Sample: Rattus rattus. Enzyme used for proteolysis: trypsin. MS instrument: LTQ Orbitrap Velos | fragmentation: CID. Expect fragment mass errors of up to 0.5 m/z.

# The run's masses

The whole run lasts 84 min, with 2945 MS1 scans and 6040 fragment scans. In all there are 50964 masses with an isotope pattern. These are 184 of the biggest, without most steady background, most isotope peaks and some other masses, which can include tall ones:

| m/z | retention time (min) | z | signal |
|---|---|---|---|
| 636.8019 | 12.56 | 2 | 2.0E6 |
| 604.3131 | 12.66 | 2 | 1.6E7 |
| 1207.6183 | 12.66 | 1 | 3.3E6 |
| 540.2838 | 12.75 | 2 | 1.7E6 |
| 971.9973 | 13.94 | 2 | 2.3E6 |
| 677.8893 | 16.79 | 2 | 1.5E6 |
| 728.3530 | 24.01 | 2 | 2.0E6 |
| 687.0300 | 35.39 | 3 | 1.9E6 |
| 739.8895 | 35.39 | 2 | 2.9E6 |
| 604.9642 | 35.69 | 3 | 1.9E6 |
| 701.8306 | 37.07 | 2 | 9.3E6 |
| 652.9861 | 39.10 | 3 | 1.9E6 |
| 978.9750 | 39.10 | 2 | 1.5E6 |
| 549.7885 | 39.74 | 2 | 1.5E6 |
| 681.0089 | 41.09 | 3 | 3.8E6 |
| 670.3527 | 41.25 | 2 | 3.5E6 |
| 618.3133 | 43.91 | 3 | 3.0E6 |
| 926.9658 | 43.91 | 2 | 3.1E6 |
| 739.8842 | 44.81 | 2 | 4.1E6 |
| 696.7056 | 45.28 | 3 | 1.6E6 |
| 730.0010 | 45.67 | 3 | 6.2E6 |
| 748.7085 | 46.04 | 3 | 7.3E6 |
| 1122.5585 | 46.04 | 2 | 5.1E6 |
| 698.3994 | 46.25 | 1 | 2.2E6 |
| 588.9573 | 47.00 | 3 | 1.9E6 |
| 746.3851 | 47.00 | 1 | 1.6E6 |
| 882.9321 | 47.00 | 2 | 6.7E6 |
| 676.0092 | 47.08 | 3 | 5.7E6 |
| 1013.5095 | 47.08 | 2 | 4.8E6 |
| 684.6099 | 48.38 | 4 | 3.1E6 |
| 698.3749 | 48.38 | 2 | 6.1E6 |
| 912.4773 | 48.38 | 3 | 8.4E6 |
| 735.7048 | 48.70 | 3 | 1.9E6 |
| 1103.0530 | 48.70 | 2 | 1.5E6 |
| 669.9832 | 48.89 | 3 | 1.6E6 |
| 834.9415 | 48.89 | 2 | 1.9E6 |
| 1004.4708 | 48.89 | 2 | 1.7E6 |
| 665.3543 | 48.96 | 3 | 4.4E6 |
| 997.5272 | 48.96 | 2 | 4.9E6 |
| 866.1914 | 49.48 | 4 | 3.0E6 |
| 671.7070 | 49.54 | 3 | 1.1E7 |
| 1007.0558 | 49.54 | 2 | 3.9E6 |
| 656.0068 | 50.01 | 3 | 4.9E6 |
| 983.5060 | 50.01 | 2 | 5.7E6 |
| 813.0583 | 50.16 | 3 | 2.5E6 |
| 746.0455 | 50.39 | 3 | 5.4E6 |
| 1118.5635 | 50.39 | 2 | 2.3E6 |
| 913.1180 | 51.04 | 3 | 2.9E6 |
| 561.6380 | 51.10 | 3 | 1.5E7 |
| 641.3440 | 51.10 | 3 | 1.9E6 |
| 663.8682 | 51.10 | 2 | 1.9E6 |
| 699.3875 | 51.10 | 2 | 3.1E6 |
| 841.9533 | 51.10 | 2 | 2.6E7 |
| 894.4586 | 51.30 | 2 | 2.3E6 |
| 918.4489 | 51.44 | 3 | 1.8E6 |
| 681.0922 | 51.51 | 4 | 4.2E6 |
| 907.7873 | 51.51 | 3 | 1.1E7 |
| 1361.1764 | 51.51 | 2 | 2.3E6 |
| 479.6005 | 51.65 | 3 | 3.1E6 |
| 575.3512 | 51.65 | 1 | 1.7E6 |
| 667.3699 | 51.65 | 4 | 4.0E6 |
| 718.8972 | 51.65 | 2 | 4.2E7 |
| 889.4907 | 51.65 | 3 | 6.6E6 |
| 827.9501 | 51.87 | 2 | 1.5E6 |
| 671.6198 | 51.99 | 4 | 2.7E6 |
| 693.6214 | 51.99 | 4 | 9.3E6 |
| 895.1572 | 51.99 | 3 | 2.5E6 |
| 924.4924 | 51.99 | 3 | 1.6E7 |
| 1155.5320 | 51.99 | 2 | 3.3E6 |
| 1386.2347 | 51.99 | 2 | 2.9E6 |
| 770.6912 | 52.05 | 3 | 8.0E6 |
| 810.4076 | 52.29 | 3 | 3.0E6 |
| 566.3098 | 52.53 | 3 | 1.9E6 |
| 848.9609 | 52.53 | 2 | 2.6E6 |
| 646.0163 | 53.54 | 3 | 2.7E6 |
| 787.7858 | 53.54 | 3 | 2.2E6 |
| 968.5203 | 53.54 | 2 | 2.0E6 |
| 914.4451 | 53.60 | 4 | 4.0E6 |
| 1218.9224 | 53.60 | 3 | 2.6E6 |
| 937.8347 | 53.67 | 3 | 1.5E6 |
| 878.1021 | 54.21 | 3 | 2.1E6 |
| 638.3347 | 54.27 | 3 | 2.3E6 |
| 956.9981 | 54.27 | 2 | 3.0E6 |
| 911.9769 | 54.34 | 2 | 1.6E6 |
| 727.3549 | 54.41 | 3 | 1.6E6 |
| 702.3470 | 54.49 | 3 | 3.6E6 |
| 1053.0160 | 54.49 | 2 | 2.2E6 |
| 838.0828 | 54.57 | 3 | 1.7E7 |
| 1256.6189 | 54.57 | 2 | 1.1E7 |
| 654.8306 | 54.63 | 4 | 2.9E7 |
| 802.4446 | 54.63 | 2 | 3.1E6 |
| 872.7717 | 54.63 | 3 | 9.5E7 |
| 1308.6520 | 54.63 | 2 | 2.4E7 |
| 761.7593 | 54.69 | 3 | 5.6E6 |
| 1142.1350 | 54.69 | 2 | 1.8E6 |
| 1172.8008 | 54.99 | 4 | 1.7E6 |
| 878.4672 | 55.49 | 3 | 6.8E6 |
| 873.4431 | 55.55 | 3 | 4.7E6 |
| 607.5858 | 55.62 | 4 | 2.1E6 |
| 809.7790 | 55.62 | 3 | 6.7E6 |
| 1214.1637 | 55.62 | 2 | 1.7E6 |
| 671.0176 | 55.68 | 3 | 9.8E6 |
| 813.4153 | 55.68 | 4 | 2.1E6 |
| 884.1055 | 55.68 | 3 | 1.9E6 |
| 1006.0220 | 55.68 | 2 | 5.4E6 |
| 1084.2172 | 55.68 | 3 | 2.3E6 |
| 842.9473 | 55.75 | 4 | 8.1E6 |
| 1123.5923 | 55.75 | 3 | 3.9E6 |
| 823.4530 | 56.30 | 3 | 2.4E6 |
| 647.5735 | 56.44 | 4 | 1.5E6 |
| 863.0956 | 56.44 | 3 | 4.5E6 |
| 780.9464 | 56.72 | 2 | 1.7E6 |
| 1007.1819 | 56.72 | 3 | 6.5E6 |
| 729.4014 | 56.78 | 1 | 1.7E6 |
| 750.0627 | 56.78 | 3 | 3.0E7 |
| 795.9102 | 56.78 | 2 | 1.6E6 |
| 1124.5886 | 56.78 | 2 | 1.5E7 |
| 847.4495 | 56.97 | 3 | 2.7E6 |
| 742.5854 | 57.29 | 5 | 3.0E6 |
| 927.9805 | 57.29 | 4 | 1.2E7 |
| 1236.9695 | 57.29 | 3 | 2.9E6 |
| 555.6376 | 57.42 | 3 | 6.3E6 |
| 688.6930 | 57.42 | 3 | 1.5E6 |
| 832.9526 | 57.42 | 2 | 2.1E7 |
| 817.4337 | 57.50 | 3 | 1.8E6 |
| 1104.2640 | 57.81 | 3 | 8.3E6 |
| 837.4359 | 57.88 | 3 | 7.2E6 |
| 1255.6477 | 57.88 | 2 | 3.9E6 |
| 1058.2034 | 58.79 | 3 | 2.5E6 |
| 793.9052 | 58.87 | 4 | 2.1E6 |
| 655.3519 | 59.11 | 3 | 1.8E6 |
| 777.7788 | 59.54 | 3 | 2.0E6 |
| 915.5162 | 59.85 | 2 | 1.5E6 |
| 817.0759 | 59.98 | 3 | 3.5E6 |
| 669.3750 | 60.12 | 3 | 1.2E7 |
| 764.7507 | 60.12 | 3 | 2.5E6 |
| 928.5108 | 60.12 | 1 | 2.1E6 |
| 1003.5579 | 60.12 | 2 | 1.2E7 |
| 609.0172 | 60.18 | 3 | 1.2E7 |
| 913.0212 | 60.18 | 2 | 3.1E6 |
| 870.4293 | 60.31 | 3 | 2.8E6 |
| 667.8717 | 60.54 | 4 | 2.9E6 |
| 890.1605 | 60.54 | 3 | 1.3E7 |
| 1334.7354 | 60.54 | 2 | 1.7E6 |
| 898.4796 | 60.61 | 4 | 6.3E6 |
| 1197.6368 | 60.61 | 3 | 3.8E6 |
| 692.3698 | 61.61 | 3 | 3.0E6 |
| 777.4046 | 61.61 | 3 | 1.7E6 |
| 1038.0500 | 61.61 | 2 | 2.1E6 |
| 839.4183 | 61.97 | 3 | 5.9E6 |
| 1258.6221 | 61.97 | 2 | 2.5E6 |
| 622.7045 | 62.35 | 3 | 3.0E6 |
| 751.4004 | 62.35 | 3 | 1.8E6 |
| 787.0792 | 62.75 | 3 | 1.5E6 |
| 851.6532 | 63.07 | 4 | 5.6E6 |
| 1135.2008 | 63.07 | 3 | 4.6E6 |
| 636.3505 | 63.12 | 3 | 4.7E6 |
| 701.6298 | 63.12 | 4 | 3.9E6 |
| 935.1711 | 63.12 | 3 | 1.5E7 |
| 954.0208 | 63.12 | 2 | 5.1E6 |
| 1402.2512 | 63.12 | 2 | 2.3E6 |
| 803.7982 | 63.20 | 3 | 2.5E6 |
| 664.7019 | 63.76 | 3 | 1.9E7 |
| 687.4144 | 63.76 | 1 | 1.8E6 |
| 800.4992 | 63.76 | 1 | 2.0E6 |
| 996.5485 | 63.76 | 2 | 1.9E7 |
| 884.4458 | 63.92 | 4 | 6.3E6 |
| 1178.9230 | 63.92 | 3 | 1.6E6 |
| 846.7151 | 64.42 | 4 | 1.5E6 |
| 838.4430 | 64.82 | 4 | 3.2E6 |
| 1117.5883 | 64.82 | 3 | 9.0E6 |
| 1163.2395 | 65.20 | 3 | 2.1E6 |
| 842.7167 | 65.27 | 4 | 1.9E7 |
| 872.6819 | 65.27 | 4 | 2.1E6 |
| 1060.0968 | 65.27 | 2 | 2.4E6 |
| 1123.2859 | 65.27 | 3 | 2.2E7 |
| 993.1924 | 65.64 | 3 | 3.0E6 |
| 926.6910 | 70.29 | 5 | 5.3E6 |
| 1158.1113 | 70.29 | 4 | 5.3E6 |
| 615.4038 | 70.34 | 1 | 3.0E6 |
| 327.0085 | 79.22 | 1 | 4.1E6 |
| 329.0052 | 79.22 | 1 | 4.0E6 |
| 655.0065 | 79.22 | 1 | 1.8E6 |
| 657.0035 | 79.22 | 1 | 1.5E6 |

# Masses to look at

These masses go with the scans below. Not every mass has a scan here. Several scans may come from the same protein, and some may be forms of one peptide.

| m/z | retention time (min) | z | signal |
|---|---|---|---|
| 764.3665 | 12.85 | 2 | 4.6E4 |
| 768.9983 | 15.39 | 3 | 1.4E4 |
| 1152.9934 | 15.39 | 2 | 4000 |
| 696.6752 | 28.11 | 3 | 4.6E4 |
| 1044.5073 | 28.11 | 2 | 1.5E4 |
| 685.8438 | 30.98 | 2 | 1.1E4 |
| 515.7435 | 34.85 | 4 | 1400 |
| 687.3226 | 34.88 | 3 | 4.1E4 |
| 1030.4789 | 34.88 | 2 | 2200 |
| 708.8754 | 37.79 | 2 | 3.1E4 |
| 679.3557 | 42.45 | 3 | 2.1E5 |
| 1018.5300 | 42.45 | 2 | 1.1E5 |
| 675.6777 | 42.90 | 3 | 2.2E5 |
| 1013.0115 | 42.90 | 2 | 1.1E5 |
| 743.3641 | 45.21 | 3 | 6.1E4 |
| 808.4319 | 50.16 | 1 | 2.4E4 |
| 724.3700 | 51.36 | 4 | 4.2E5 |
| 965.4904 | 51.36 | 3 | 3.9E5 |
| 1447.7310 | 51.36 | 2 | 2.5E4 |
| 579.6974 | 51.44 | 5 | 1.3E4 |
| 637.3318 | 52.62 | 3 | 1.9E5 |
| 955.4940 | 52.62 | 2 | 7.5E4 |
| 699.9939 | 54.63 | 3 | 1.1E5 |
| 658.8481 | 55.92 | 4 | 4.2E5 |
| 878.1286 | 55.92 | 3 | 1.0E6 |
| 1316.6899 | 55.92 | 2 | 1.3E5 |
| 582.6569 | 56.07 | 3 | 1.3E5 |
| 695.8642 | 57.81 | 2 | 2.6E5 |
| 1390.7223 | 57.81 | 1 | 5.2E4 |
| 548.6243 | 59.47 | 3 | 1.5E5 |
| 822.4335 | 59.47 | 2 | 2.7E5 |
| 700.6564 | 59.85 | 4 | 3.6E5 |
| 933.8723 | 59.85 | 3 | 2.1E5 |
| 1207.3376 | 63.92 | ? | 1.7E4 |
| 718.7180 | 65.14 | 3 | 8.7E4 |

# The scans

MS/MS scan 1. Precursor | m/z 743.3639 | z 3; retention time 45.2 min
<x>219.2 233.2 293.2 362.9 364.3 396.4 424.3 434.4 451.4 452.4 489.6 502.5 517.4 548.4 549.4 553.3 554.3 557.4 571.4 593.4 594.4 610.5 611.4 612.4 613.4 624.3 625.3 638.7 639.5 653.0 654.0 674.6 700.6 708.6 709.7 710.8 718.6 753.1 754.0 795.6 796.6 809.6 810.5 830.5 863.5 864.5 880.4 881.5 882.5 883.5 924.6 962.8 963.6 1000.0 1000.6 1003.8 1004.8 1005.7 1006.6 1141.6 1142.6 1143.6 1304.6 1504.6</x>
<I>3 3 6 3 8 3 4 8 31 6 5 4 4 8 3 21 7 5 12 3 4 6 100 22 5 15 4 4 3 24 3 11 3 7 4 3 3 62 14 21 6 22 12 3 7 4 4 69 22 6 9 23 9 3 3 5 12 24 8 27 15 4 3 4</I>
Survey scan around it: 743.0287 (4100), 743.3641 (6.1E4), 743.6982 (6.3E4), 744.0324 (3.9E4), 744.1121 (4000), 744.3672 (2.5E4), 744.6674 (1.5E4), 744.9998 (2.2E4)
Possible identities:
  (+304.21)-EN(+0.98)NM(+15.99)APYYEALC(+57.02)K(+304.21) (prob. 50%)
  (+304.21)-ENN(+0.98)M(+15.99)APYYEALC(+57.02)K(+304.21) (prob. 45%)
Same sequence; the site is what is uncertain.
Matched peaks, assuming the first: {"611.4": "y2", "881.5": "b5", "753.1": "b10²⁺", "451.4": "y1", "1141.6": "b7", "653.0": "b8²⁺", "809.6": "b11²⁺", "882.5": "b5+i", "612.4": "y2+i", "795.6": "y4", "1142.6": "b7+i", "571.4": "b7²⁺", "674.6": "y8²⁺", "924.6": "y5", "863.5": "b5-H2O", "796.6": "y4+i", "452.4": "y1+i", "594.4": "y2-NH3", "1504.6": "b10", "1304.6": "b8", "593.4": "y2-H2O", "362.9": "y3²⁺"}

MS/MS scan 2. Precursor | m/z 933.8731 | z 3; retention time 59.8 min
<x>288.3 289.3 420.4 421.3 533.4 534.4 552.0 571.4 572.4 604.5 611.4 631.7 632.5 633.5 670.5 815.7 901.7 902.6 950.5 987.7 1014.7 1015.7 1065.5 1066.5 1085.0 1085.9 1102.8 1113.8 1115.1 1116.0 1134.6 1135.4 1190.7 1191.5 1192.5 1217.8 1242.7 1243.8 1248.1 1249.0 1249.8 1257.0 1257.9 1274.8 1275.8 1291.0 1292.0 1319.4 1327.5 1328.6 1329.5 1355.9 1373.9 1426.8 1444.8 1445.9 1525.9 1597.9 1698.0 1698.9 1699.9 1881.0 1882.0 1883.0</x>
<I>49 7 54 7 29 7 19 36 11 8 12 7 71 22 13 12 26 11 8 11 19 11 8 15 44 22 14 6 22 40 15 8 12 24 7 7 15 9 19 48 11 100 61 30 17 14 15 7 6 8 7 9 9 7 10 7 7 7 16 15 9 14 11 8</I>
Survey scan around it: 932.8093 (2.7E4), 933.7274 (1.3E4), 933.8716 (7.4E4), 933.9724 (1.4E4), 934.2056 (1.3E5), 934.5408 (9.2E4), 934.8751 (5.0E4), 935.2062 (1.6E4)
Possible identities:
  (+304.21)-DIVPGDIVEIAVGDK(+304.21)VPADIR (prob. 99%)
Matched peaks: {"1257.0": "b19²⁺", "632.5": "b3", "420.4": "b1", "288.3": "y2", "1085.0": "y18²⁺", "571.4": "y5", "1274.8": "y9", "533.4": "b2", "901.7": "b6", "1115.1": "b16²⁺", "633.5": "b3+i", "1248.1": "b19-H2O²⁺ or b19-NH3²⁺", "552.0": "y7²⁺", "1014.7": "b7", "1275.8": "y9+i", "1698.0": "b14", "1242.7": "b9", "1134.6": "y19²⁺", "1698.9": "b14+i", "1102.8": "y7", "670.5": "y6", "1015.7": "b7+i", "572.4": "y5+i", "902.6": "b6+i", "1444.8": "y11", "1373.9": "y10", "1243.8": "b9+i", "1355.9": "b10", "604.5": "a3", "1065.5": "b15²⁺", "950.5": "y15²⁺", "534.4": "b2+i", "1445.9": "y11+i", "421.3": "b1+i", "1426.8": "b11", "1217.8": "y8", "1525.9": "b12", "1113.8": "b8"}

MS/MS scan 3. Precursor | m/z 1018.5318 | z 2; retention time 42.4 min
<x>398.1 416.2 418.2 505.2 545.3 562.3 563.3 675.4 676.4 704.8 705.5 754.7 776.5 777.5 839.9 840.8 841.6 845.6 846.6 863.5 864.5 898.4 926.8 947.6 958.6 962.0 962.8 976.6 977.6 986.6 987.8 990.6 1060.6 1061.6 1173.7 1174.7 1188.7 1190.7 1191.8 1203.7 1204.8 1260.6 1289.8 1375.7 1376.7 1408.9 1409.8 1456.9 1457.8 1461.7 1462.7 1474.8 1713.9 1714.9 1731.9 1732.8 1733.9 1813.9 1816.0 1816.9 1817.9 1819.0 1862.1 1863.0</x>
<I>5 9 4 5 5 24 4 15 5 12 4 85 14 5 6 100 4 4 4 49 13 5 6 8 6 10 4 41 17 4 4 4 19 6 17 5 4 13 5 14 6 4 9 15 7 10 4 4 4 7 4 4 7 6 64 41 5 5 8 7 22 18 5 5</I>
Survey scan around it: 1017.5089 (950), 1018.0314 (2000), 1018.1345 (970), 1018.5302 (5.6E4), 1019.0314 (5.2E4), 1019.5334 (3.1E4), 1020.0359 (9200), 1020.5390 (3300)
Possible identities:
  (+42.01)-AAGDGDVK(+304.21)LSTLGSGGER (prob. 99%)
Matched peaks: {"840.8": "y14²⁺", "754.7": "y12²⁺", "863.5": "y9", "976.6": "y10", "562.3": "y6", "1060.6": "b8", "977.6": "y10+i", "1173.7": "b9", "675.4": "y7", "776.5": "y8", "864.5": "y9+i", "704.8": "y11²⁺", "1408.9": "y11", "962.0": "y17²⁺", "1061.6": "b8+i", "958.6": "y10-H2O", "545.3": "y6-NH3", "1174.7": "b9+i", "1863.0": "b17+i", "777.5": "y8+i", "676.4": "y7+i", "1862.1": "b17", "505.2": "y5", "563.3": "y6+i", "1474.8": "b12", "1260.6": "b10", "845.6": "y9-H2O", "1409.8": "y11+i", "418.2": "y4", "1457.8": "b12-NH3", "1456.9": "b12-H2O"}

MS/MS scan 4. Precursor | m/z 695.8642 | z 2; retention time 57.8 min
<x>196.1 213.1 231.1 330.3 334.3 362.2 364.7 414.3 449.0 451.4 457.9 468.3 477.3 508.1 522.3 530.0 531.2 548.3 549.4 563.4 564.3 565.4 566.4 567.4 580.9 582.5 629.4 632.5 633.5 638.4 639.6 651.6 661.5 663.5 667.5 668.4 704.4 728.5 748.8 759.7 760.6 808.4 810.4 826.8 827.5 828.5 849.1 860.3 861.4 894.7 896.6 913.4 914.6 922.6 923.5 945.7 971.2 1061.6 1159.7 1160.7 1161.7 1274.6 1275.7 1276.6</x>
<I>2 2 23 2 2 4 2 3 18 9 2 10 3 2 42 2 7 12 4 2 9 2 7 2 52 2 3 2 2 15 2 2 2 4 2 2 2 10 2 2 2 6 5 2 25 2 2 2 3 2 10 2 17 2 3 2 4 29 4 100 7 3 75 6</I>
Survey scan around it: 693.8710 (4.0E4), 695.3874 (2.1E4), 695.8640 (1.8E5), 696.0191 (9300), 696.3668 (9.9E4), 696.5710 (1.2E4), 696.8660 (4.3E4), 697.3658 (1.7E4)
Possible identities:
  (+304.21)-YIM(+15.99)VSFVDP (prob. 99%)
Matched peaks: {"1160.7": "b7", "1275.7": "b8", "1061.6": "b6", "827.5": "b4", "231.1": "y2", "914.6": "b5", "896.6": "b5-H2O", "728.5": "b3", "468.3": "b1", "564.3": "y5", "1161.7": "b7+i", "1276.6": "b8+i", "810.4": "y7", "663.5": "y6", "923.5": "y8", "477.3": "y4", "330.3": "y3", "563.4": "b2-H2O", "565.4": "y5+i", "213.1": "y2-H2O", "828.5": "b4+i"}

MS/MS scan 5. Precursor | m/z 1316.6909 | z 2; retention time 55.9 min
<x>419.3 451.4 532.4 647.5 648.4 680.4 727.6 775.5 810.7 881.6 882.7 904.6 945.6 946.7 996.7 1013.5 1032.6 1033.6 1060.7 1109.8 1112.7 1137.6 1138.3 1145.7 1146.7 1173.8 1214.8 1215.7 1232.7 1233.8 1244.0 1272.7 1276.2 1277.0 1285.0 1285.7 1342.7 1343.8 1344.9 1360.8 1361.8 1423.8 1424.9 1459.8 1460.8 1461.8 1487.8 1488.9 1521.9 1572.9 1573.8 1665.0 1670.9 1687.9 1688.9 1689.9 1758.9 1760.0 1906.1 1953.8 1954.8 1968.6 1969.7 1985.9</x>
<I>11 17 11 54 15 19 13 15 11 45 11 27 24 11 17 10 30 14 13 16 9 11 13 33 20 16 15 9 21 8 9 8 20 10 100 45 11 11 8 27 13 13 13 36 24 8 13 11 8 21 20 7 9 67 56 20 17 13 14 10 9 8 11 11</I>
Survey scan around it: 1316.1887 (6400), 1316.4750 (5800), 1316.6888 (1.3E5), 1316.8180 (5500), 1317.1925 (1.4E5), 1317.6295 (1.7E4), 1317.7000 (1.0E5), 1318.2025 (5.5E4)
Possible identities:
  (+304.21)-NLDQEQLSQVLDAM(+15.99)FEK(+304.21) (prob. 99%)
Matched peaks: {"1687.9": "b12", "1688.9": "b12+i", "647.5": "b3", "1459.8": "b10", "1145.7": "b7", "1032.6": "b6", "904.6": "b5", "1360.8": "b9", "1460.8": "b10+i", "945.6": "y5", "1232.7": "b8", "1572.9": "b11", "1146.7": "b7+i", "1573.8": "b11+i", "451.4": "y1", "1758.9": "b13", "1173.8": "y7", "648.4": "b3+i", "775.5": "b4", "1214.8": "b8-H2O", "1033.6": "b6+i", "1906.1": "b14", "1060.7": "y6", "1487.8": "y10", "1361.8": "b9+i", "1760.0": "b13+i", "727.6": "y3", "419.3": "b1", "532.4": "b2", "1343.8": "b9-NH3", "946.7": "y5+i", "1342.7": "b9-H2O", "1488.9": "y10+i", "1985.9": "y14", "1215.7": "b8-H2O+i", "1670.9": "b12-NH3", "1233.8": "b8+i", "1272.7": "y8", "1344.9": "b9-NH3+i"}

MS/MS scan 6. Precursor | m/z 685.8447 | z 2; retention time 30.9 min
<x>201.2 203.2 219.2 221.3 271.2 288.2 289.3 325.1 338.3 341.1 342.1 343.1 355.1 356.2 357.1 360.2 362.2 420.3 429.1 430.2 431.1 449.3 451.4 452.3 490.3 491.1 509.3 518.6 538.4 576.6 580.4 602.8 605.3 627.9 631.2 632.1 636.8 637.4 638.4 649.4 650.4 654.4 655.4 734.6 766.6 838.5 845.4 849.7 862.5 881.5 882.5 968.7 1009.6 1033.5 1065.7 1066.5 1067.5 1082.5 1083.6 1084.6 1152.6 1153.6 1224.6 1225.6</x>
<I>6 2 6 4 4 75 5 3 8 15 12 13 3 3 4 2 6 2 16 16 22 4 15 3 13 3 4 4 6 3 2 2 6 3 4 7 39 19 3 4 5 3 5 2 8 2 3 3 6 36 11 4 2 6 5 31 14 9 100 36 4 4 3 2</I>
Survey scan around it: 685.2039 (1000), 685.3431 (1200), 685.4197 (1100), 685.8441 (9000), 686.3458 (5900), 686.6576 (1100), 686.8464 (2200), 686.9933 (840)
Possible identities:
  (+304.21)-GFQEDSDIR (prob. 99%)
Matched peaks: {"1083.6": "b7", "288.2": "y2", "1084.6": "b7+i", "881.5": "b5", "1066.5": "b7-NH3", "637.4": "b3", "1067.5": "b7-NH3+i", "490.3": "y4", "882.5": "b5+i", "766.6": "b4", "605.3": "y5", "362.2": "b1", "862.5": "y7", "509.3": "b2", "968.7": "b6", "271.2": "y2-NH3", "491.1": "y4+i", "845.4": "y7-NH3", "638.4": "b3+i", "1009.6": "y8"}

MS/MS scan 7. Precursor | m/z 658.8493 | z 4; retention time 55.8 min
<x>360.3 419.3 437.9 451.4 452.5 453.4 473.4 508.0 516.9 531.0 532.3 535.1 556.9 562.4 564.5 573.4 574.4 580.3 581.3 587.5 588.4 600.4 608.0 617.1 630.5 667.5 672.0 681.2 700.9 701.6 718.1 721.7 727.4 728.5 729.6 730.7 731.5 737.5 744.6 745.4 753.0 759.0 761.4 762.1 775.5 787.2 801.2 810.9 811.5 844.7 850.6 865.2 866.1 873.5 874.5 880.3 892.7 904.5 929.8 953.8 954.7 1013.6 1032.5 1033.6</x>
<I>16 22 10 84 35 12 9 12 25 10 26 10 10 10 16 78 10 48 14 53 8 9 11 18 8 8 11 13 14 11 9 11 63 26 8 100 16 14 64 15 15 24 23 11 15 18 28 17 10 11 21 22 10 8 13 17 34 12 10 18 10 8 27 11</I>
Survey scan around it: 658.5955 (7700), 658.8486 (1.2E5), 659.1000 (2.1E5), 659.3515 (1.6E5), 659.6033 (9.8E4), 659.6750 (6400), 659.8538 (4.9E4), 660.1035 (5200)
Same neutral mass as scan 5, at another charge and at about the same time. Shared peaks include that scan's b1, b2, b4, b5, b6, y1 and y3.
Possible identities:
  (+304.21)-NLDQEQLSQVLDAM(+15.99)FEK(+304.21) (prob. 99%)
Matched peaks: {"730.7": "b10²⁺", "451.4": "y1", "573.4": "b7²⁺", "744.6": "y10²⁺", "727.4": "y3", "587.5": "y7²⁺", "580.3": "y2", "452.5": "y1+i", "801.2": "y11²⁺", "1032.5": "b6", "532.3": "b2", "728.5": "y3+i", "865.2": "y12²⁺", "419.3": "b1", "953.8": "b14²⁺", "617.1": "b8²⁺", "787.2": "b11²⁺", "775.5": "b4", "700.9": "y9²⁺", "581.3": "y2+i", "874.5": "y4", "904.5": "b5", "1033.6": "b6+i", "844.7": "b12²⁺", "562.4": "y2-H2O", "531.0": "y6²⁺", "437.9": "y4²⁺", "473.4": "y5²⁺", "630.5": "b3-NH3"}

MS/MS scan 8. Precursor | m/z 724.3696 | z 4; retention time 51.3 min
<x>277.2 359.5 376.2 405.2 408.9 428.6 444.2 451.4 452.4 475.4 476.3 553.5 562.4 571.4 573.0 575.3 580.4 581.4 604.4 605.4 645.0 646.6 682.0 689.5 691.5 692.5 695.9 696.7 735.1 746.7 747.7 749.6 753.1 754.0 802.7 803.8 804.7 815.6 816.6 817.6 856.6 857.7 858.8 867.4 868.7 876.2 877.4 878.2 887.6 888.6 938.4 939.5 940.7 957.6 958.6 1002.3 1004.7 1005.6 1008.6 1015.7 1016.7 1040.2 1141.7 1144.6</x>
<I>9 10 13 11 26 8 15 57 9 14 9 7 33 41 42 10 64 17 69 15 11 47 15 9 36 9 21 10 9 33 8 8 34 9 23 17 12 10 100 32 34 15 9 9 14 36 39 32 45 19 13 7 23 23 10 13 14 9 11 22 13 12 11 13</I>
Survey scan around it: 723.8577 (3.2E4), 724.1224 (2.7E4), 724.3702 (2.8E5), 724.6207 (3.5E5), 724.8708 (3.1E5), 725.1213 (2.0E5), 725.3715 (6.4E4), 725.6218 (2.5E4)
Possible identities:
  (+304.21)-AVEIVAQEM(+15.99)VTDM(+15.99)PSTFEEK(+304.21) (prob. 99%)
Matched peaks: {"816.6": "b5", "604.4": "b3", "580.4": "y2", "451.4": "y1", "887.6": "b6", "571.4": "y7²⁺", "877.4": "b13²⁺", "691.5": "y3-H2O", "876.2": "y12²⁺", "856.6": "y4", "753.1": "y10²⁺", "746.7": "b11²⁺", "817.6": "b5+i", "957.6": "y5", "802.7": "y11²⁺", "940.7": "y13²⁺", "1015.7": "b7", "695.9": "b10²⁺", "888.6": "b6+i", "581.4": "y2+i", "857.7": "y4+i", "605.4": "b3+i", "1004.7": "y14²⁺", "475.4": "b2", "868.7": "b13-H2O²⁺", "376.2": "b1", "1144.6": "b8", "1016.7": "b7+i", "1040.2": "y15²⁺", "645.0": "y8²⁺", "1141.7": "y7", "958.6": "y5+i", "689.5": "a4", "452.4": "y1+i", "428.6": "y4²⁺"}

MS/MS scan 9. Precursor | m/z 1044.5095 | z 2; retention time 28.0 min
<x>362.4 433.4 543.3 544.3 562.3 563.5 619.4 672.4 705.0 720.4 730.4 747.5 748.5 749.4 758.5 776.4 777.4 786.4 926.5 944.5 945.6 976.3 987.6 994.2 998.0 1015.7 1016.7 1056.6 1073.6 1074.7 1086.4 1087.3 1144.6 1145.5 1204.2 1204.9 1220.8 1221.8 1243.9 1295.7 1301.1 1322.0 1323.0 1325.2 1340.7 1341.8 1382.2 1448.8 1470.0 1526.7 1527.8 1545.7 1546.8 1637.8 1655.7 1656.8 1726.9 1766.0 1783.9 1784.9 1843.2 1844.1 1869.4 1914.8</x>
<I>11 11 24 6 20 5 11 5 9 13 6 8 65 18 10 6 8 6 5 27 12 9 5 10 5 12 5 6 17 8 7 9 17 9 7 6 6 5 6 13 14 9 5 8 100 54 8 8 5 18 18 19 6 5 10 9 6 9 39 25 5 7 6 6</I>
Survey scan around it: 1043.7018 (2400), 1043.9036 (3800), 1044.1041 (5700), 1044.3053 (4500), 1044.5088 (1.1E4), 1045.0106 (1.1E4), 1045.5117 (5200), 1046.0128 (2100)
Possible identities:
  (+304.21)-GAEGEPGIESGQEPAEAR (prob. 99%)
Matched peaks: {"1340.7": "y13", "748.5": "b5", "1341.8": "y13+i", "944.5": "y9", "543.3": "y5", "562.3": "b3", "1545.7": "b13", "1526.7": "y15", "749.4": "b5+i", "1144.6": "b9", "1073.6": "y10", "720.4": "a5", "945.6": "y9+i", "1015.7": "b8", "362.4": "b1", "433.4": "b2", "619.4": "b4", "1655.7": "y16", "1656.8": "y16+i", "1145.5": "b9+i", "1074.7": "y10+i", "1546.8": "b13+i", "1243.9": "y12", "1726.9": "y17", "1056.6": "y10-NH3", "730.4": "b5-H2O", "987.6": "a8", "563.5": "b3+i", "926.5": "y9-H2O", "1016.7": "b8+i", "1637.8": "y16-H2O", "672.4": "y6"}

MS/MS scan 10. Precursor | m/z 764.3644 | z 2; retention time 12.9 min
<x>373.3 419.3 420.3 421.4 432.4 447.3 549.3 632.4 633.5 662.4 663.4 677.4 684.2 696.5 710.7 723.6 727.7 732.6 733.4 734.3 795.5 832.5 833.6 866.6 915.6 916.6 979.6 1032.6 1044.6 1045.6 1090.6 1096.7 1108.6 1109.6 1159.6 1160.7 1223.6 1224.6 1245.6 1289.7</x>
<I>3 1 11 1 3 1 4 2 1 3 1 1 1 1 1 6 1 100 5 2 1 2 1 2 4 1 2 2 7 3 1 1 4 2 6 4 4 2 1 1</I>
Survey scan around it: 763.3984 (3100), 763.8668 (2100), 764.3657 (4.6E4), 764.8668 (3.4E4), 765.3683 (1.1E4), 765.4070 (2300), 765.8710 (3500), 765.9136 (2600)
Possible identities:
  (+304.21)-DEM(+15.99)VATEQER (prob. 99%)
Matched peaks: {"420.3": "b1", "1108.6": "y9", "549.3": "b2", "432.4": "y3", "662.4": "y5", "1224.6": "b8", "832.5": "y7", "1109.6": "y9+i", "833.6": "y7+i", "421.4": "b1+i", "663.4": "y5+i"}

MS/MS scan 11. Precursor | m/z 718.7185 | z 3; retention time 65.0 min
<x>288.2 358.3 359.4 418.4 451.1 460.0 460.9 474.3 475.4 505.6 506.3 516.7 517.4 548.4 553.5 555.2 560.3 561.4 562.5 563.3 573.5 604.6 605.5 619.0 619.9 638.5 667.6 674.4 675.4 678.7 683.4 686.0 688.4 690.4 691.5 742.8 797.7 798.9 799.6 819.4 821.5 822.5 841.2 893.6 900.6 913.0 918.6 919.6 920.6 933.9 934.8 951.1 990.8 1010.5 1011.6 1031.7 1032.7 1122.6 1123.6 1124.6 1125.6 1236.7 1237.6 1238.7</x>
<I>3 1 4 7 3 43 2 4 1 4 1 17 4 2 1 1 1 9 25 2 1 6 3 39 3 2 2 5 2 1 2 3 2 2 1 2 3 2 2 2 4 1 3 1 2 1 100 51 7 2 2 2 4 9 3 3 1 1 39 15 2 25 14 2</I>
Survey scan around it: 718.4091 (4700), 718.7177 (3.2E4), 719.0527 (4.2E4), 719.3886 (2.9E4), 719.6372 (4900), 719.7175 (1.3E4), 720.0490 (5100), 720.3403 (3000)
Possible identities:
  (+304.21)-LSTEDC(+57.02)LIPLFSDALR (prob. 99%)
Matched peaks: {"918.6": "y8", "919.6": "y8+i", "460.0": "y8²⁺", "1123.6": "b7", "619.0": "b8²⁺", "562.5": "b7²⁺", "1236.7": "b8", "516.7": "y9²⁺", "1124.6": "b7+i", "1237.6": "b8+i", "561.4": "y5", "1010.5": "b6", "418.4": "b1", "474.3": "y4", "990.8": "b15²⁺", "821.5": "y7", "359.4": "y3", "797.7": "b11²⁺", "1011.6": "b6+i", "1031.7": "y9", "841.2": "b12²⁺", "288.2": "y2", "690.4": "y6-H2O", "667.6": "b9²⁺", "822.5": "y7+i", "1032.7": "y9+i", "475.4": "y4+i"}

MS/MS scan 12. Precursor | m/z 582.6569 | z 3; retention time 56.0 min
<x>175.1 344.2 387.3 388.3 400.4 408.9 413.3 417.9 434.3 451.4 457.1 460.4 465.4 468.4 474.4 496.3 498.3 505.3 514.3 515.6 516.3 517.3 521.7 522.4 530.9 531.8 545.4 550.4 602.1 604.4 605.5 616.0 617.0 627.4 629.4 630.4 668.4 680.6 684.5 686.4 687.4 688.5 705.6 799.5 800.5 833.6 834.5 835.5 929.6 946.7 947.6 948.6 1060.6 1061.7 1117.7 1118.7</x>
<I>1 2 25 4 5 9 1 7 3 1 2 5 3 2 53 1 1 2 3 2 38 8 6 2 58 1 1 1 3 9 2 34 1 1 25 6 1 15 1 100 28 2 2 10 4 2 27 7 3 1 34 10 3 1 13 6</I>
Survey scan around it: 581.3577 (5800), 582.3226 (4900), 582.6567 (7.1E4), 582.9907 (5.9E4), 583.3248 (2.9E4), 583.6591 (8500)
Possible identities:
  (+304.21)-EAVTEILGIEPDR (prob. 99%)
Matched peaks: {"686.4": "y6", "530.9": "b7²⁺", "474.4": "b6²⁺", "516.3": "y4", "616.0": "b9²⁺", "947.6": "b6", "687.4": "y6+i", "834.5": "b5", "629.4": "y5", "387.3": "y3", "680.6": "b10²⁺", "1117.7": "b8", "948.6": "b6+i", "799.5": "y7", "604.4": "b3", "517.3": "y4+i", "835.5": "b5+i", "417.9": "b5²⁺", "630.4": "y5+i", "1118.7": "b8+i", "400.4": "y7²⁺", "800.5": "y7+i", "388.3": "y3+i", "1060.6": "b7", "465.4": "b6-H2O²⁺", "929.6": "b6-H2O", "434.3": "b1", "457.1": "y8²⁺", "605.5": "b3+i", "1061.7": "b7+i"}

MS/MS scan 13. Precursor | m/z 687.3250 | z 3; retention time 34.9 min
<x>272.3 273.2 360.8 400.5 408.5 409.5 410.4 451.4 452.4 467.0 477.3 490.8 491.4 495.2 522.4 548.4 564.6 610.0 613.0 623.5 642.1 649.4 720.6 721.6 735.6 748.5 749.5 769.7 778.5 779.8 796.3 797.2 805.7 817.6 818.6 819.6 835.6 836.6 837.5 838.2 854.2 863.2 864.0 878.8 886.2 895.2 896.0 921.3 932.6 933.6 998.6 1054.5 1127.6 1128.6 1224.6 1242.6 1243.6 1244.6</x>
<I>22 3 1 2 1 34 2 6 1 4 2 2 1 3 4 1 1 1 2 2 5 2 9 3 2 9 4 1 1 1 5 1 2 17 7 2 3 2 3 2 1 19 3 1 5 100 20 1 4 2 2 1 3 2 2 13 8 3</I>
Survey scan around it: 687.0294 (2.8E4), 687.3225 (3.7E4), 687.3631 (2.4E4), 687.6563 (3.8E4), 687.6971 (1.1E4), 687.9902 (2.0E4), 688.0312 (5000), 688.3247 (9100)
Possible identities:
  (+304.21)-TTLDRM(+15.99)EDFEDDPR (prob. 70%)
Matched peaks: {"895.2": "b12²⁺", "272.3": "y2", "720.6": "y11²⁺", "642.1": "b8²⁺", "837.5": "b11²⁺"}

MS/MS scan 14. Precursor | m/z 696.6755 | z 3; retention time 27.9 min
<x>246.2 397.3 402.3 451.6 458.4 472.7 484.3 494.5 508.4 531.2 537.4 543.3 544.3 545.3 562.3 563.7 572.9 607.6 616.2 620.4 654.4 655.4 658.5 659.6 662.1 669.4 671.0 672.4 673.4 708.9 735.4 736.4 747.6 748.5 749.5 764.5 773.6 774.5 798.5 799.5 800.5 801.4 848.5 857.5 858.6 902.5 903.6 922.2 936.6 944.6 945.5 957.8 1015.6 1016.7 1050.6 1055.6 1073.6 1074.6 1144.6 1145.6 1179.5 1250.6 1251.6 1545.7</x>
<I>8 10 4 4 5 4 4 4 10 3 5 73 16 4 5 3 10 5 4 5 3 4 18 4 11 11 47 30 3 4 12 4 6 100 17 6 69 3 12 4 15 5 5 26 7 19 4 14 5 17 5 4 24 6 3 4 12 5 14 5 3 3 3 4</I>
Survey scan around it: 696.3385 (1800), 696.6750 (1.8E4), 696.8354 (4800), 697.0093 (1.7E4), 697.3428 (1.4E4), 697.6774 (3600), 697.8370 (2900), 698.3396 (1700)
The same neutral mass as scan 9, in a different charge state and at about the same time. Recurring here: that scan's b5, b8, b9, b13, y5, y6, y9 and y10.
Possible identities:
  (+304.21)-GAEGEPGIESGQEPAEAR (prob. 99%)
Matched peaks: {"748.5": "b5", "543.3": "y5", "773.6": "b13²⁺", "671.0": "y13²⁺", "672.4": "y6", "857.5": "y8", "1015.6": "b8", "902.5": "b7", "749.5": "b5+i", "944.6": "y9", "544.3": "y5+i", "800.5": "y7", "922.2": "b16²⁺", "1144.6": "b9", "1073.6": "y10", "735.4": "y14²⁺", "662.1": "y13-H2O²⁺", "572.9": "b9²⁺", "508.4": "b8²⁺", "246.2": "y2", "858.6": "y8+i", "1016.7": "b8+i", "945.5": "y9+i", "1074.6": "y10+i", "562.3": "b3", "848.5": "b15-H2O²⁺", "1145.6": "b9+i", "801.4": "y7+i", "537.4": "y10²⁺", "1055.6": "y10-H2O", "903.6": "b7+i", "472.7": "y9²⁺", "708.9": "b12²⁺", "655.4": "y6-NH3", "1545.7": "b13", "654.4": "y6-H2O", "673.4": "y6+i"}

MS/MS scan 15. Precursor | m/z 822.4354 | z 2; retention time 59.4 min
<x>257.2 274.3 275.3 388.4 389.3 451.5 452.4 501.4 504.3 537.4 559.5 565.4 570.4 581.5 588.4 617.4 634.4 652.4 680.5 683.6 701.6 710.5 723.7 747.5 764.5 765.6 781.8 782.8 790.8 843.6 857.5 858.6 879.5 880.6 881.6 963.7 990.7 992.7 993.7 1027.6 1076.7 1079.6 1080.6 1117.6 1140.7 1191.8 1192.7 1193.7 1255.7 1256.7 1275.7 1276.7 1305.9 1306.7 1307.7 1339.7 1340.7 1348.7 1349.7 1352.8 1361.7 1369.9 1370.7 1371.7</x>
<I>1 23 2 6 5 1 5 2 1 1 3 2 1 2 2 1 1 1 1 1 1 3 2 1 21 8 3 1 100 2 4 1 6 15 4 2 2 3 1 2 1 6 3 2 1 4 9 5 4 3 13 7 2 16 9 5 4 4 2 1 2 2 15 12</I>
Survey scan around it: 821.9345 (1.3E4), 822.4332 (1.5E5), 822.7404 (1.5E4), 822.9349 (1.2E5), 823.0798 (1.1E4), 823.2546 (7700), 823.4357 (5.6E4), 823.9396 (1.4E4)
Possible identities:
  (+304.21)-M(+15.99)LSLDFLDDVR (prob. 99%)
Matched peaks: {"274.3": "y2", "764.5": "y6", "880.6": "b5", "1370.7": "b9", "1371.7": "b9+i", "1192.7": "y10", "765.6": "b4", "1079.6": "y9", "879.5": "y7", "389.3": "y3", "452.4": "b1", "1193.7": "y10+i", "1255.7": "b8", "881.6": "b5+i", "1080.6": "y9+i", "992.7": "y8", "1256.7": "b8+i", "565.4": "b2", "1027.6": "b6", "993.7": "y8+i", "504.3": "y4", "1140.7": "b7"}

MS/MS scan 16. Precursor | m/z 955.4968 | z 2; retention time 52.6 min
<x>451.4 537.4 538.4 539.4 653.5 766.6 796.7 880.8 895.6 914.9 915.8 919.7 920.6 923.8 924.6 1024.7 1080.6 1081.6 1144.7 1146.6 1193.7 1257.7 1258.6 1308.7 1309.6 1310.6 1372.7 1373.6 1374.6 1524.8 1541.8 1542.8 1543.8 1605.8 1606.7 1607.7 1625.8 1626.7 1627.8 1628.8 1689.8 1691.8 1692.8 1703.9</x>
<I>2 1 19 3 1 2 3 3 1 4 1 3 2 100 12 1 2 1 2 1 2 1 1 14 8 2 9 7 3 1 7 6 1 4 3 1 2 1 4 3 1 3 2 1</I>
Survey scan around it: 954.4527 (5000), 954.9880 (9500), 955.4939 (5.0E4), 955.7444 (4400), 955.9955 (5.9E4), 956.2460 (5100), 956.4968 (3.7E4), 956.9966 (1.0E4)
Possible identities:
  (+42.01)-M(+15.99)EVQALREELDSK(+304.21) (prob. 90%)
Matched peaks: {"538.4": "y2", "1372.7": "b11", "1373.6": "b11+i", "539.4": "y2+i", "796.7": "y11²⁺", "451.4": "y1", "1257.7": "b10", "1258.6": "b10+i"}

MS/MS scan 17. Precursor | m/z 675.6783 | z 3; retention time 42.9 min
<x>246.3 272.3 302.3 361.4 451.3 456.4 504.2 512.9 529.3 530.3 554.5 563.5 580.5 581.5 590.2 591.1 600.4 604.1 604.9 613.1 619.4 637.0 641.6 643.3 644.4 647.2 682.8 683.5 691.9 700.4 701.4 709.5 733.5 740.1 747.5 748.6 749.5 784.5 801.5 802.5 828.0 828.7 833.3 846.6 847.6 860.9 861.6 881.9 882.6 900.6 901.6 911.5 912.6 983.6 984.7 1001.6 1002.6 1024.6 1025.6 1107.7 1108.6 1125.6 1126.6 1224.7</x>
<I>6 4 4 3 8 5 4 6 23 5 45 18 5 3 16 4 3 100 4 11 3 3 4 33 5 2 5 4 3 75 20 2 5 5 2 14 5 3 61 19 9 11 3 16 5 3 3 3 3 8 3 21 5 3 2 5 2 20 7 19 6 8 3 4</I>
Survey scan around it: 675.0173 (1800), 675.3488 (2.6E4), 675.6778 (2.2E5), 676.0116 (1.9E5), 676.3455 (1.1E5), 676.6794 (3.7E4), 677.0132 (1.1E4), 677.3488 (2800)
Possible identities:
  (+304.21)-AQDEYLTVTGNPADAR (prob. 99%)
Matched peaks: {"604.1": "b8-H2O²⁺", "700.4": "y7", "801.5": "y8", "643.3": "y6", "529.3": "y5", "911.5": "b5", "701.4": "y7+i", "1024.6": "b6", "1107.7": "b7-H2O", "802.5": "y8+i", "563.5": "b7²⁺", "748.6": "b4", "613.1": "b8²⁺", "1125.6": "b7", "900.6": "y9", "1025.6": "b6+i", "246.3": "y2", "912.6": "b5+i", "644.4": "y6+i", "530.3": "y5+i", "1001.6": "y10", "749.5": "b4+i", "1224.7": "b8", "1126.6": "b7+i", "361.4": "y3", "901.6": "y9+i", "983.6": "y10-H2O", "784.5": "y8-NH3", "619.4": "b3", "1002.6": "y10+i"}

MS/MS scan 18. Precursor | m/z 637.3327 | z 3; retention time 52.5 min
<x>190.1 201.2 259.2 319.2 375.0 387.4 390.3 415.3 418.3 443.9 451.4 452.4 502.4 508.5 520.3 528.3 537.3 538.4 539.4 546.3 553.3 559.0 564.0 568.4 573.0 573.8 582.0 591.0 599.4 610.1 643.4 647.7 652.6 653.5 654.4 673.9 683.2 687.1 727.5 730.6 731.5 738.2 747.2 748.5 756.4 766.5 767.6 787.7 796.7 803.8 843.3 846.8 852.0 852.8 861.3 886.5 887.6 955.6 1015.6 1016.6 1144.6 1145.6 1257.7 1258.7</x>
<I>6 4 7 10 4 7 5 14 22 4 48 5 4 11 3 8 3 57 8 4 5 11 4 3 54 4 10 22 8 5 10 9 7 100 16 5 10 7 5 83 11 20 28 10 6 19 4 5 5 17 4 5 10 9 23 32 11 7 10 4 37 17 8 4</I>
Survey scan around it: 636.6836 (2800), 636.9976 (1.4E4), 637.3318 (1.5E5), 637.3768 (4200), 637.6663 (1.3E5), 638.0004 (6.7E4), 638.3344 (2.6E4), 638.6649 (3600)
The same neutral mass as scan 16, at another charge and at about the same time. The peaks in common include that scan's b10, y1, y2 and y11²⁺.
Possible identities:
  (+42.01)-M(+15.99)EVQALREELDSK(+304.21) (prob. 99%)
Matched peaks: {"653.5": "y3", "730.6": "b12²⁺", "538.4": "y2", "573.0": "b9²⁺", "451.4": "y1", "1144.6": "b9", "886.5": "b7", "747.2": "y10²⁺", "861.3": "y12²⁺", "591.0": "y7²⁺", "418.3": "b3", "738.2": "y10-H2O²⁺", "766.5": "y4", "1145.6": "b9+i", "654.4": "y3+i", "887.6": "b7+i", "508.5": "b8²⁺", "1015.6": "b8", "852.0": "y12-H2O²⁺", "683.2": "y9²⁺", "748.5": "y4-H2O", "582.0": "y7-H2O²⁺", "319.2": "b2", "647.7": "y8²⁺", "539.4": "y2+i", "599.4": "b5-H2O", "1257.7": "b10", "528.3": "b4-H2O", "687.1": "b11²⁺", "190.1": "b1", "390.3": "a3", "796.7": "y11²⁺", "787.7": "y11-H2O²⁺", "452.4": "y1+i", "1258.7": "b10+i", "443.9": "b7²⁺", "1016.6": "b8+i", "564.0": "b9-H2O²⁺", "767.6": "y4+i", "546.3": "b4"}

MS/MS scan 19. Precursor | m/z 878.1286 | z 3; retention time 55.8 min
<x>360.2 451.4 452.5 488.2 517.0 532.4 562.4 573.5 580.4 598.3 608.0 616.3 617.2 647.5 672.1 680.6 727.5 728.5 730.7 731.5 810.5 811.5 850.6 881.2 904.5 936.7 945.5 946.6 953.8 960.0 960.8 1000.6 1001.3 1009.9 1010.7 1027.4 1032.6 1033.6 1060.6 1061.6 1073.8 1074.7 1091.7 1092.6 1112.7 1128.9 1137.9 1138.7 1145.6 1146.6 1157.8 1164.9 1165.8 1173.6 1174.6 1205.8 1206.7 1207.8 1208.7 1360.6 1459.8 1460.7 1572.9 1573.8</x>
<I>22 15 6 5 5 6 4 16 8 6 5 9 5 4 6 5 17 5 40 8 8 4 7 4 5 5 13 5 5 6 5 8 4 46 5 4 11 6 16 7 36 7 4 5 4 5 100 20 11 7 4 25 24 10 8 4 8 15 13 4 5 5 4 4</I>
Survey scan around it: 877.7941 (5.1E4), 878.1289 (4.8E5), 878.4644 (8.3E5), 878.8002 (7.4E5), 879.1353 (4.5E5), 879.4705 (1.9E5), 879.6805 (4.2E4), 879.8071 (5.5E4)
The same neutral mass as scan 5, at another charge and at about the same time. Recurring here: that scan's b9, b10, b11, y1, y3, y5, y6 and y7.
Possible identities:
  (+304.21)-NLDQEQLSQVLDAM(+15.99)FEK(+304.21) (prob. 90%)
Matched peaks: {"730.7": "b10²⁺", "727.5": "y3", "1060.6": "y6", "573.5": "b7²⁺", "451.4": "y1", "945.5": "y5", "1145.6": "b7", "1032.6": "b6", "1173.6": "y7", "580.4": "y2", "1174.6": "y7+i", "1061.6": "y6+i", "1146.6": "b7+i", "452.5": "y1+i", "1033.6": "b6+i", "532.4": "b2", "904.5": "b5", "728.5": "y3+i", "953.8": "b14²⁺", "608.0": "b8-H2O²⁺", "1459.8": "b10", "946.6": "y5+i", "1460.7": "b10+i", "1091.7": "b16²⁺", "1572.9": "b11", "647.5": "b3", "1360.6": "b9", "1573.8": "b11+i", "562.4": "y2-H2O"}

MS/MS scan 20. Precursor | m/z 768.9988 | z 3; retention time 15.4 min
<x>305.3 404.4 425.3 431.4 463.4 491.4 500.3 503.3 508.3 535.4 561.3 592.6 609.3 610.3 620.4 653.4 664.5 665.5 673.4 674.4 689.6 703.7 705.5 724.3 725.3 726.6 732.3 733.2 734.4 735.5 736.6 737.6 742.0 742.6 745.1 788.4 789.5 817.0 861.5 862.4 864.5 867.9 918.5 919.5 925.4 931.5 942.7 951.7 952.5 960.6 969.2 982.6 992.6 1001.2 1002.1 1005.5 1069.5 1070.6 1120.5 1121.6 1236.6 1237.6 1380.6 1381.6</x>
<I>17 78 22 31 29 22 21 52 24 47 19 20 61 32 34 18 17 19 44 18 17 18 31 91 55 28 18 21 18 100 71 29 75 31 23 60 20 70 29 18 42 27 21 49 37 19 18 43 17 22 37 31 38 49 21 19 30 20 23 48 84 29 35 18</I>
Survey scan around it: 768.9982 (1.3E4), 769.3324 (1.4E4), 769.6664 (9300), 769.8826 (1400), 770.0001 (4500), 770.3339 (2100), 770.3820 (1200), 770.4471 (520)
Possible identities:
  (+304.21)-VSEDEQEDSGHDTM(+15.99)SYR (prob. 99%)
Matched peaks: {"735.5": "b4", "1236.6": "b8", "404.4": "b1", "817.0": "b12²⁺", "788.4": "y6", "1121.6": "b7", "535.4": "y9²⁺", "673.4": "y5", "951.7": "y16²⁺", "864.5": "b5", "992.6": "b6", "925.4": "y7", "1380.6": "b10", "620.4": "b3", "982.6": "y8", "1069.5": "y9", "463.4": "a2 or y7²⁺", "1237.6": "b8+i", "491.4": "b2", "425.3": "y3", "1070.6": "y9+i", "789.5": "y6+i", "561.3": "b7²⁺", "653.4": "b9-H2O²⁺", "674.4": "y5+i", "1381.6": "b10+i"}

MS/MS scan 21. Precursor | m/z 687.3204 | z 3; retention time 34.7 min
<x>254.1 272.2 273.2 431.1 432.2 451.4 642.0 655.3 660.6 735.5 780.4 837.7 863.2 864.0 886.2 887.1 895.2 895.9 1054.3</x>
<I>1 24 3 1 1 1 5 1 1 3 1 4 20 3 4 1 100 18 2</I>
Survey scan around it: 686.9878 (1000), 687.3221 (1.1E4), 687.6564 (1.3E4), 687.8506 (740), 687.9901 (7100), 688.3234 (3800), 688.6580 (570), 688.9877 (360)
Possible identities:
  (+304.21)-TTLDRM(+15.99)EDFEDDPR (prob. 90%)
Matched peaks: {"895.2": "b12²⁺", "272.2": "y2", "642.0": "b8²⁺", "837.7": "b11²⁺", "735.5": "b4"}

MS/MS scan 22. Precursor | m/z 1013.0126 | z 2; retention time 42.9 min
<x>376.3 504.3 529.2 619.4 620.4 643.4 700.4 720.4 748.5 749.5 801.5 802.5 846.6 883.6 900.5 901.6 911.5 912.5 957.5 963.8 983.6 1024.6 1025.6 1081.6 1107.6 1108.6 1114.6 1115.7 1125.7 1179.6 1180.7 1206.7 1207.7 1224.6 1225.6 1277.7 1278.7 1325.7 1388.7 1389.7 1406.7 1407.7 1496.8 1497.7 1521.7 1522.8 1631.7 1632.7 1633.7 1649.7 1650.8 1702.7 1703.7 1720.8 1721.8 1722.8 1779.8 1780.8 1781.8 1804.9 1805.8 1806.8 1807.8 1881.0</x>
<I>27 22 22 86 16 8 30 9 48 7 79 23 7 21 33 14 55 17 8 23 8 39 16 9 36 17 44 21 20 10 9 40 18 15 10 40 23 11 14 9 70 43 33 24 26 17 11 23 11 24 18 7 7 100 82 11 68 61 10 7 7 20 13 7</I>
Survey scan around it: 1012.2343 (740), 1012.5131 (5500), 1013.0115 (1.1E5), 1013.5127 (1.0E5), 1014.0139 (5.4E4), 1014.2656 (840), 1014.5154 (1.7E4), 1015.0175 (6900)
Same neutral mass as scan 17, in a different charge state and at about the same time. Shared peaks include that scan's b6, b7, b8, y5, y6, y7, y8 and y9.
Possible identities:
  (+304.21)-AQDEYLTVTGNPADAR (prob. 99%)
Matched peaks: {"619.4": "b3", "801.5": "y8", "1406.7": "y13", "1779.8": "b14", "1780.8": "b14+i", "911.5": "b5", "748.5": "b4", "1114.6": "y11", "1407.7": "y13+i", "1206.7": "b8-H2O", "1277.7": "y12", "1024.6": "b6", "1107.6": "b7-H2O", "900.5": "y9", "1496.8": "b11", "700.4": "y7", "376.3": "b1", "1521.7": "y14", "1497.7": "b11+i", "1649.7": "y15", "1632.7": "y15-NH3", "1278.7": "y12+i", "802.5": "y8+i", "529.2": "y5", "504.3": "b2", "883.6": "a5 or y9-NH3", "1115.7": "y11+i", "1125.7": "b7", "1650.8": "y15+i", "1522.8": "y14+i", "912.5": "b5+i", "1025.6": "b6+i", "620.4": "b3+i", "1224.6": "b8", "1388.7": "y13-H2O", "901.6": "y9+i", "1325.7": "b9", "1631.7": "y15-H2O", "1633.7": "y15-NH3+i", "1225.6": "b8+i", "720.4": "a4", "983.6": "y10-H2O", "643.4": "y6", "749.5": "b4+i"}

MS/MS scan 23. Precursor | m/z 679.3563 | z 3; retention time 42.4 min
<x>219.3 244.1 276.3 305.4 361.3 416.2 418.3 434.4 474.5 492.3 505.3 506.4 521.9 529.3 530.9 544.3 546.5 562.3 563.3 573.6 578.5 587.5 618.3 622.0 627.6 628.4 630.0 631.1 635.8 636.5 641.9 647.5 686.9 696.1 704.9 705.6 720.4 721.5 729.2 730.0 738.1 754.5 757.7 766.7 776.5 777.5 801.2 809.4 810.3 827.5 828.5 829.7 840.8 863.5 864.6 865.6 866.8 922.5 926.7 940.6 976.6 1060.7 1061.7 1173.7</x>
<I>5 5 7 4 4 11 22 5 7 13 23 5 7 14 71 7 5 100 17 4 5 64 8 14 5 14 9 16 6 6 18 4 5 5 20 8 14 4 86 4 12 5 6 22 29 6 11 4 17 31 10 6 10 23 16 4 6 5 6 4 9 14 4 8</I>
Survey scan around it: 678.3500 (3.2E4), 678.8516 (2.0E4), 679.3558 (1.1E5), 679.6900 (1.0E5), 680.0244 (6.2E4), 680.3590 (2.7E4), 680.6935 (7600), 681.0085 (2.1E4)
Same neutral mass as scan 3, at another charge and at about the same time. The peaks in common include that scan's y5, y6, y8, y9, y10, y11²⁺, y12²⁺ and y14²⁺.
Possible identities:
  (+42.01)-AAGDGDVK(+304.21)LSTLGSGGER (prob. 99%)
Matched peaks: {"562.3": "y6", "729.2": "b12-H2O²⁺", "530.9": "b8²⁺", "587.5": "b9²⁺", "776.5": "y8", "505.3": "y5", "863.5": "y9", "418.3": "y4", "766.7": "b13²⁺", "704.9": "y11²⁺", "641.9": "y17³⁺", "563.3": "y6+i", "810.3": "b14²⁺", "631.1": "b10²⁺", "864.6": "y9+i", "1060.7": "b8", "622.0": "b10-H2O²⁺", "529.3": "b6", "628.4": "b7", "738.1": "b12²⁺", "801.2": "b14-H2O²⁺", "840.8": "y14²⁺", "976.6": "y10", "1173.7": "b9", "544.3": "y6-H2O", "777.5": "y8+i", "926.7": "y16²⁺", "754.5": "y12²⁺", "578.5": "b9-H2O²⁺", "696.1": "y11-H2O²⁺", "922.5": "b17-H2O²⁺", "506.4": "y5+i", "361.3": "y3", "1061.7": "b8+i"}

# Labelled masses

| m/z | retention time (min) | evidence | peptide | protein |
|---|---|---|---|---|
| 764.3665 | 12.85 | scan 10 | (+304.21)-DEM(+15.99)VATEQER | Atp2a2 |
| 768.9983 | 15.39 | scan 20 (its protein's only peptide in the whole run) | (+304.21)-VSEDEQEDSGHDTM(+15.99)SYR | Prex1 (rests on one peptide) |
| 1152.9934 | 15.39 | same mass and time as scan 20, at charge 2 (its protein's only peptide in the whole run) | (+304.21)-VSEDEQEDSGHDTM(+15.99)SYR | Prex1 (rests on one peptide) |
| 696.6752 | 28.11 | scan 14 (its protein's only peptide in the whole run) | (+304.21)-GAEGEPGIESGQEPAEAR | Nbr1 (rests on one peptide) |
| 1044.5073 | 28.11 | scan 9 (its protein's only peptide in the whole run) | (+304.21)-GAEGEPGIESGQEPAEAR | Nbr1 (rests on one peptide) |
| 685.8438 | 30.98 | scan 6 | (+304.21)-GFQEDSDIR | Atp13a1 |
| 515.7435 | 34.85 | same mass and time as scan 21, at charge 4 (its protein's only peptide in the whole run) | (+304.21)-TTLDRM(+15.99)EDFEDDPR | Wdr13 (rests on one peptide) |
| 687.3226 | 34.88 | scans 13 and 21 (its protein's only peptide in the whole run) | (+304.21)-TTLDRM(+15.99)EDFEDDPR | Wdr13 (rests on one peptide) |
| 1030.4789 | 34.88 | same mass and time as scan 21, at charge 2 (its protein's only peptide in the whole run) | (+304.21)-TTLDRM(+15.99)EDFEDDPR | Wdr13 (rests on one peptide) |
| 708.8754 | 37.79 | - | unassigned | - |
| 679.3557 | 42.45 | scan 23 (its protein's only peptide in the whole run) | (+42.01)-AAGDGDVK(+304.21)LSTLGSGGER | Pgrmc2 (rests on one peptide) |
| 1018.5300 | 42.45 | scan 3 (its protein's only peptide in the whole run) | (+42.01)-AAGDGDVK(+304.21)LSTLGSGGER | Pgrmc2 (rests on one peptide) |
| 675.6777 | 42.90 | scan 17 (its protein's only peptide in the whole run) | (+304.21)-AQDEYLTVTGNPADAR | Crybg3 (rests on one peptide) |
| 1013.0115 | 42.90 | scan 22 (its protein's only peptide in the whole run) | (+304.21)-AQDEYLTVTGNPADAR | Crybg3 (rests on one peptide) |
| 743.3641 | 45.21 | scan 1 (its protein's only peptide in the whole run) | (+304.21)-EN(+0.98)NM(+15.99)APYYEALC(+57.02)K(+304.21) (site uncertain) | Psmd6 (rests on one peptide) |
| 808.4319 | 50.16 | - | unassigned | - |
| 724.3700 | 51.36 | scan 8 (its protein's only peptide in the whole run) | (+304.21)-AVEIVAQEM(+15.99)VTDM(+15.99)PSTFEEK(+304.21) | Scp2 (rests on one peptide) |
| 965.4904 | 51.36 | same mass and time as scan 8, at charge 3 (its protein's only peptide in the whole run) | (+304.21)-AVEIVAQEM(+15.99)VTDM(+15.99)PSTFEEK(+304.21) | Scp2 (rests on one peptide) |
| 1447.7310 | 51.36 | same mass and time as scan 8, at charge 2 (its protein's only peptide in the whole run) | (+304.21)-AVEIVAQEM(+15.99)VTDM(+15.99)PSTFEEK(+304.21) | Scp2 (rests on one peptide) |
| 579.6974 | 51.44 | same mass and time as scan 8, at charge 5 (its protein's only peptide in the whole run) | (+304.21)-AVEIVAQEM(+15.99)VTDM(+15.99)PSTFEEK(+304.21) | Scp2 (rests on one peptide) |
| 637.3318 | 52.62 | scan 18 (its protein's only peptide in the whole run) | (+42.01)-M(+15.99)EVQALREELDSK(+304.21) | Ccdc115 (rests on one peptide) |
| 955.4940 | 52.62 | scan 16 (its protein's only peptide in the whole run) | (+42.01)-M(+15.99)EVQALREELDSK(+304.21) | Ccdc115 (rests on one peptide) |
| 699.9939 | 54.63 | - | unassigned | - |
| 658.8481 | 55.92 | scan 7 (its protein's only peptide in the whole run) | (+304.21)-NLDQEQLSQVLDAM(+15.99)FEK(+304.21) | Prkar2a (rests on one peptide) |
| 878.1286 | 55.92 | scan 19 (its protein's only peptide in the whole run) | (+304.21)-NLDQEQLSQVLDAM(+15.99)FEK(+304.21) | Prkar2a (rests on one peptide) |
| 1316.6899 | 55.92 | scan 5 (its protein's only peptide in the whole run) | (+304.21)-NLDQEQLSQVLDAM(+15.99)FEK(+304.21) | Prkar2a (rests on one peptide) |
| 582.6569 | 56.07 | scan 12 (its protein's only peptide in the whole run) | (+304.21)-EAVTEILGIEPDR | Tsn (rests on one peptide) |
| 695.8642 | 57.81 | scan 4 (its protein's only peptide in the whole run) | (+304.21)-YIM(+15.99)VSFVDP | Plod3 (rests on one peptide) |
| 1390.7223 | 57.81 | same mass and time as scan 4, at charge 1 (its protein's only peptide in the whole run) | (+304.21)-YIM(+15.99)VSFVDP | Plod3 (rests on one peptide) |
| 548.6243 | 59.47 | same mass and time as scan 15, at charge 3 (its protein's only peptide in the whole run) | (+304.21)-M(+15.99)LSLDFLDDVR | Sec11a (rests on one peptide) |
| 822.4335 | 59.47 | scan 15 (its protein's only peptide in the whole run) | (+304.21)-M(+15.99)LSLDFLDDVR | Sec11a (rests on one peptide) |
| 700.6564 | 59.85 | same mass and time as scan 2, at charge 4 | (+304.21)-DIVPGDIVEIAVGDK(+304.21)VPADIR | Atp2a2 |
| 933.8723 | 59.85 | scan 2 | (+304.21)-DIVPGDIVEIAVGDK(+304.21)VPADIR | Atp2a2 |
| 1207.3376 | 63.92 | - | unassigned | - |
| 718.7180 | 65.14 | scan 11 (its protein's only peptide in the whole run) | (+304.21)-LSTEDC(+57.02)LIPLFSDALR | Smg1 (rests on one peptide) |

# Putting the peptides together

- Scans 2 and 10: 2 peptides of Sarcoplasmic/endoplasmic reticulum calcium ATPase 2 (Atp2a2, P11507, Rattus norvegicus). These scans cover residues 144-164 and 237-246 of its 1043 residues.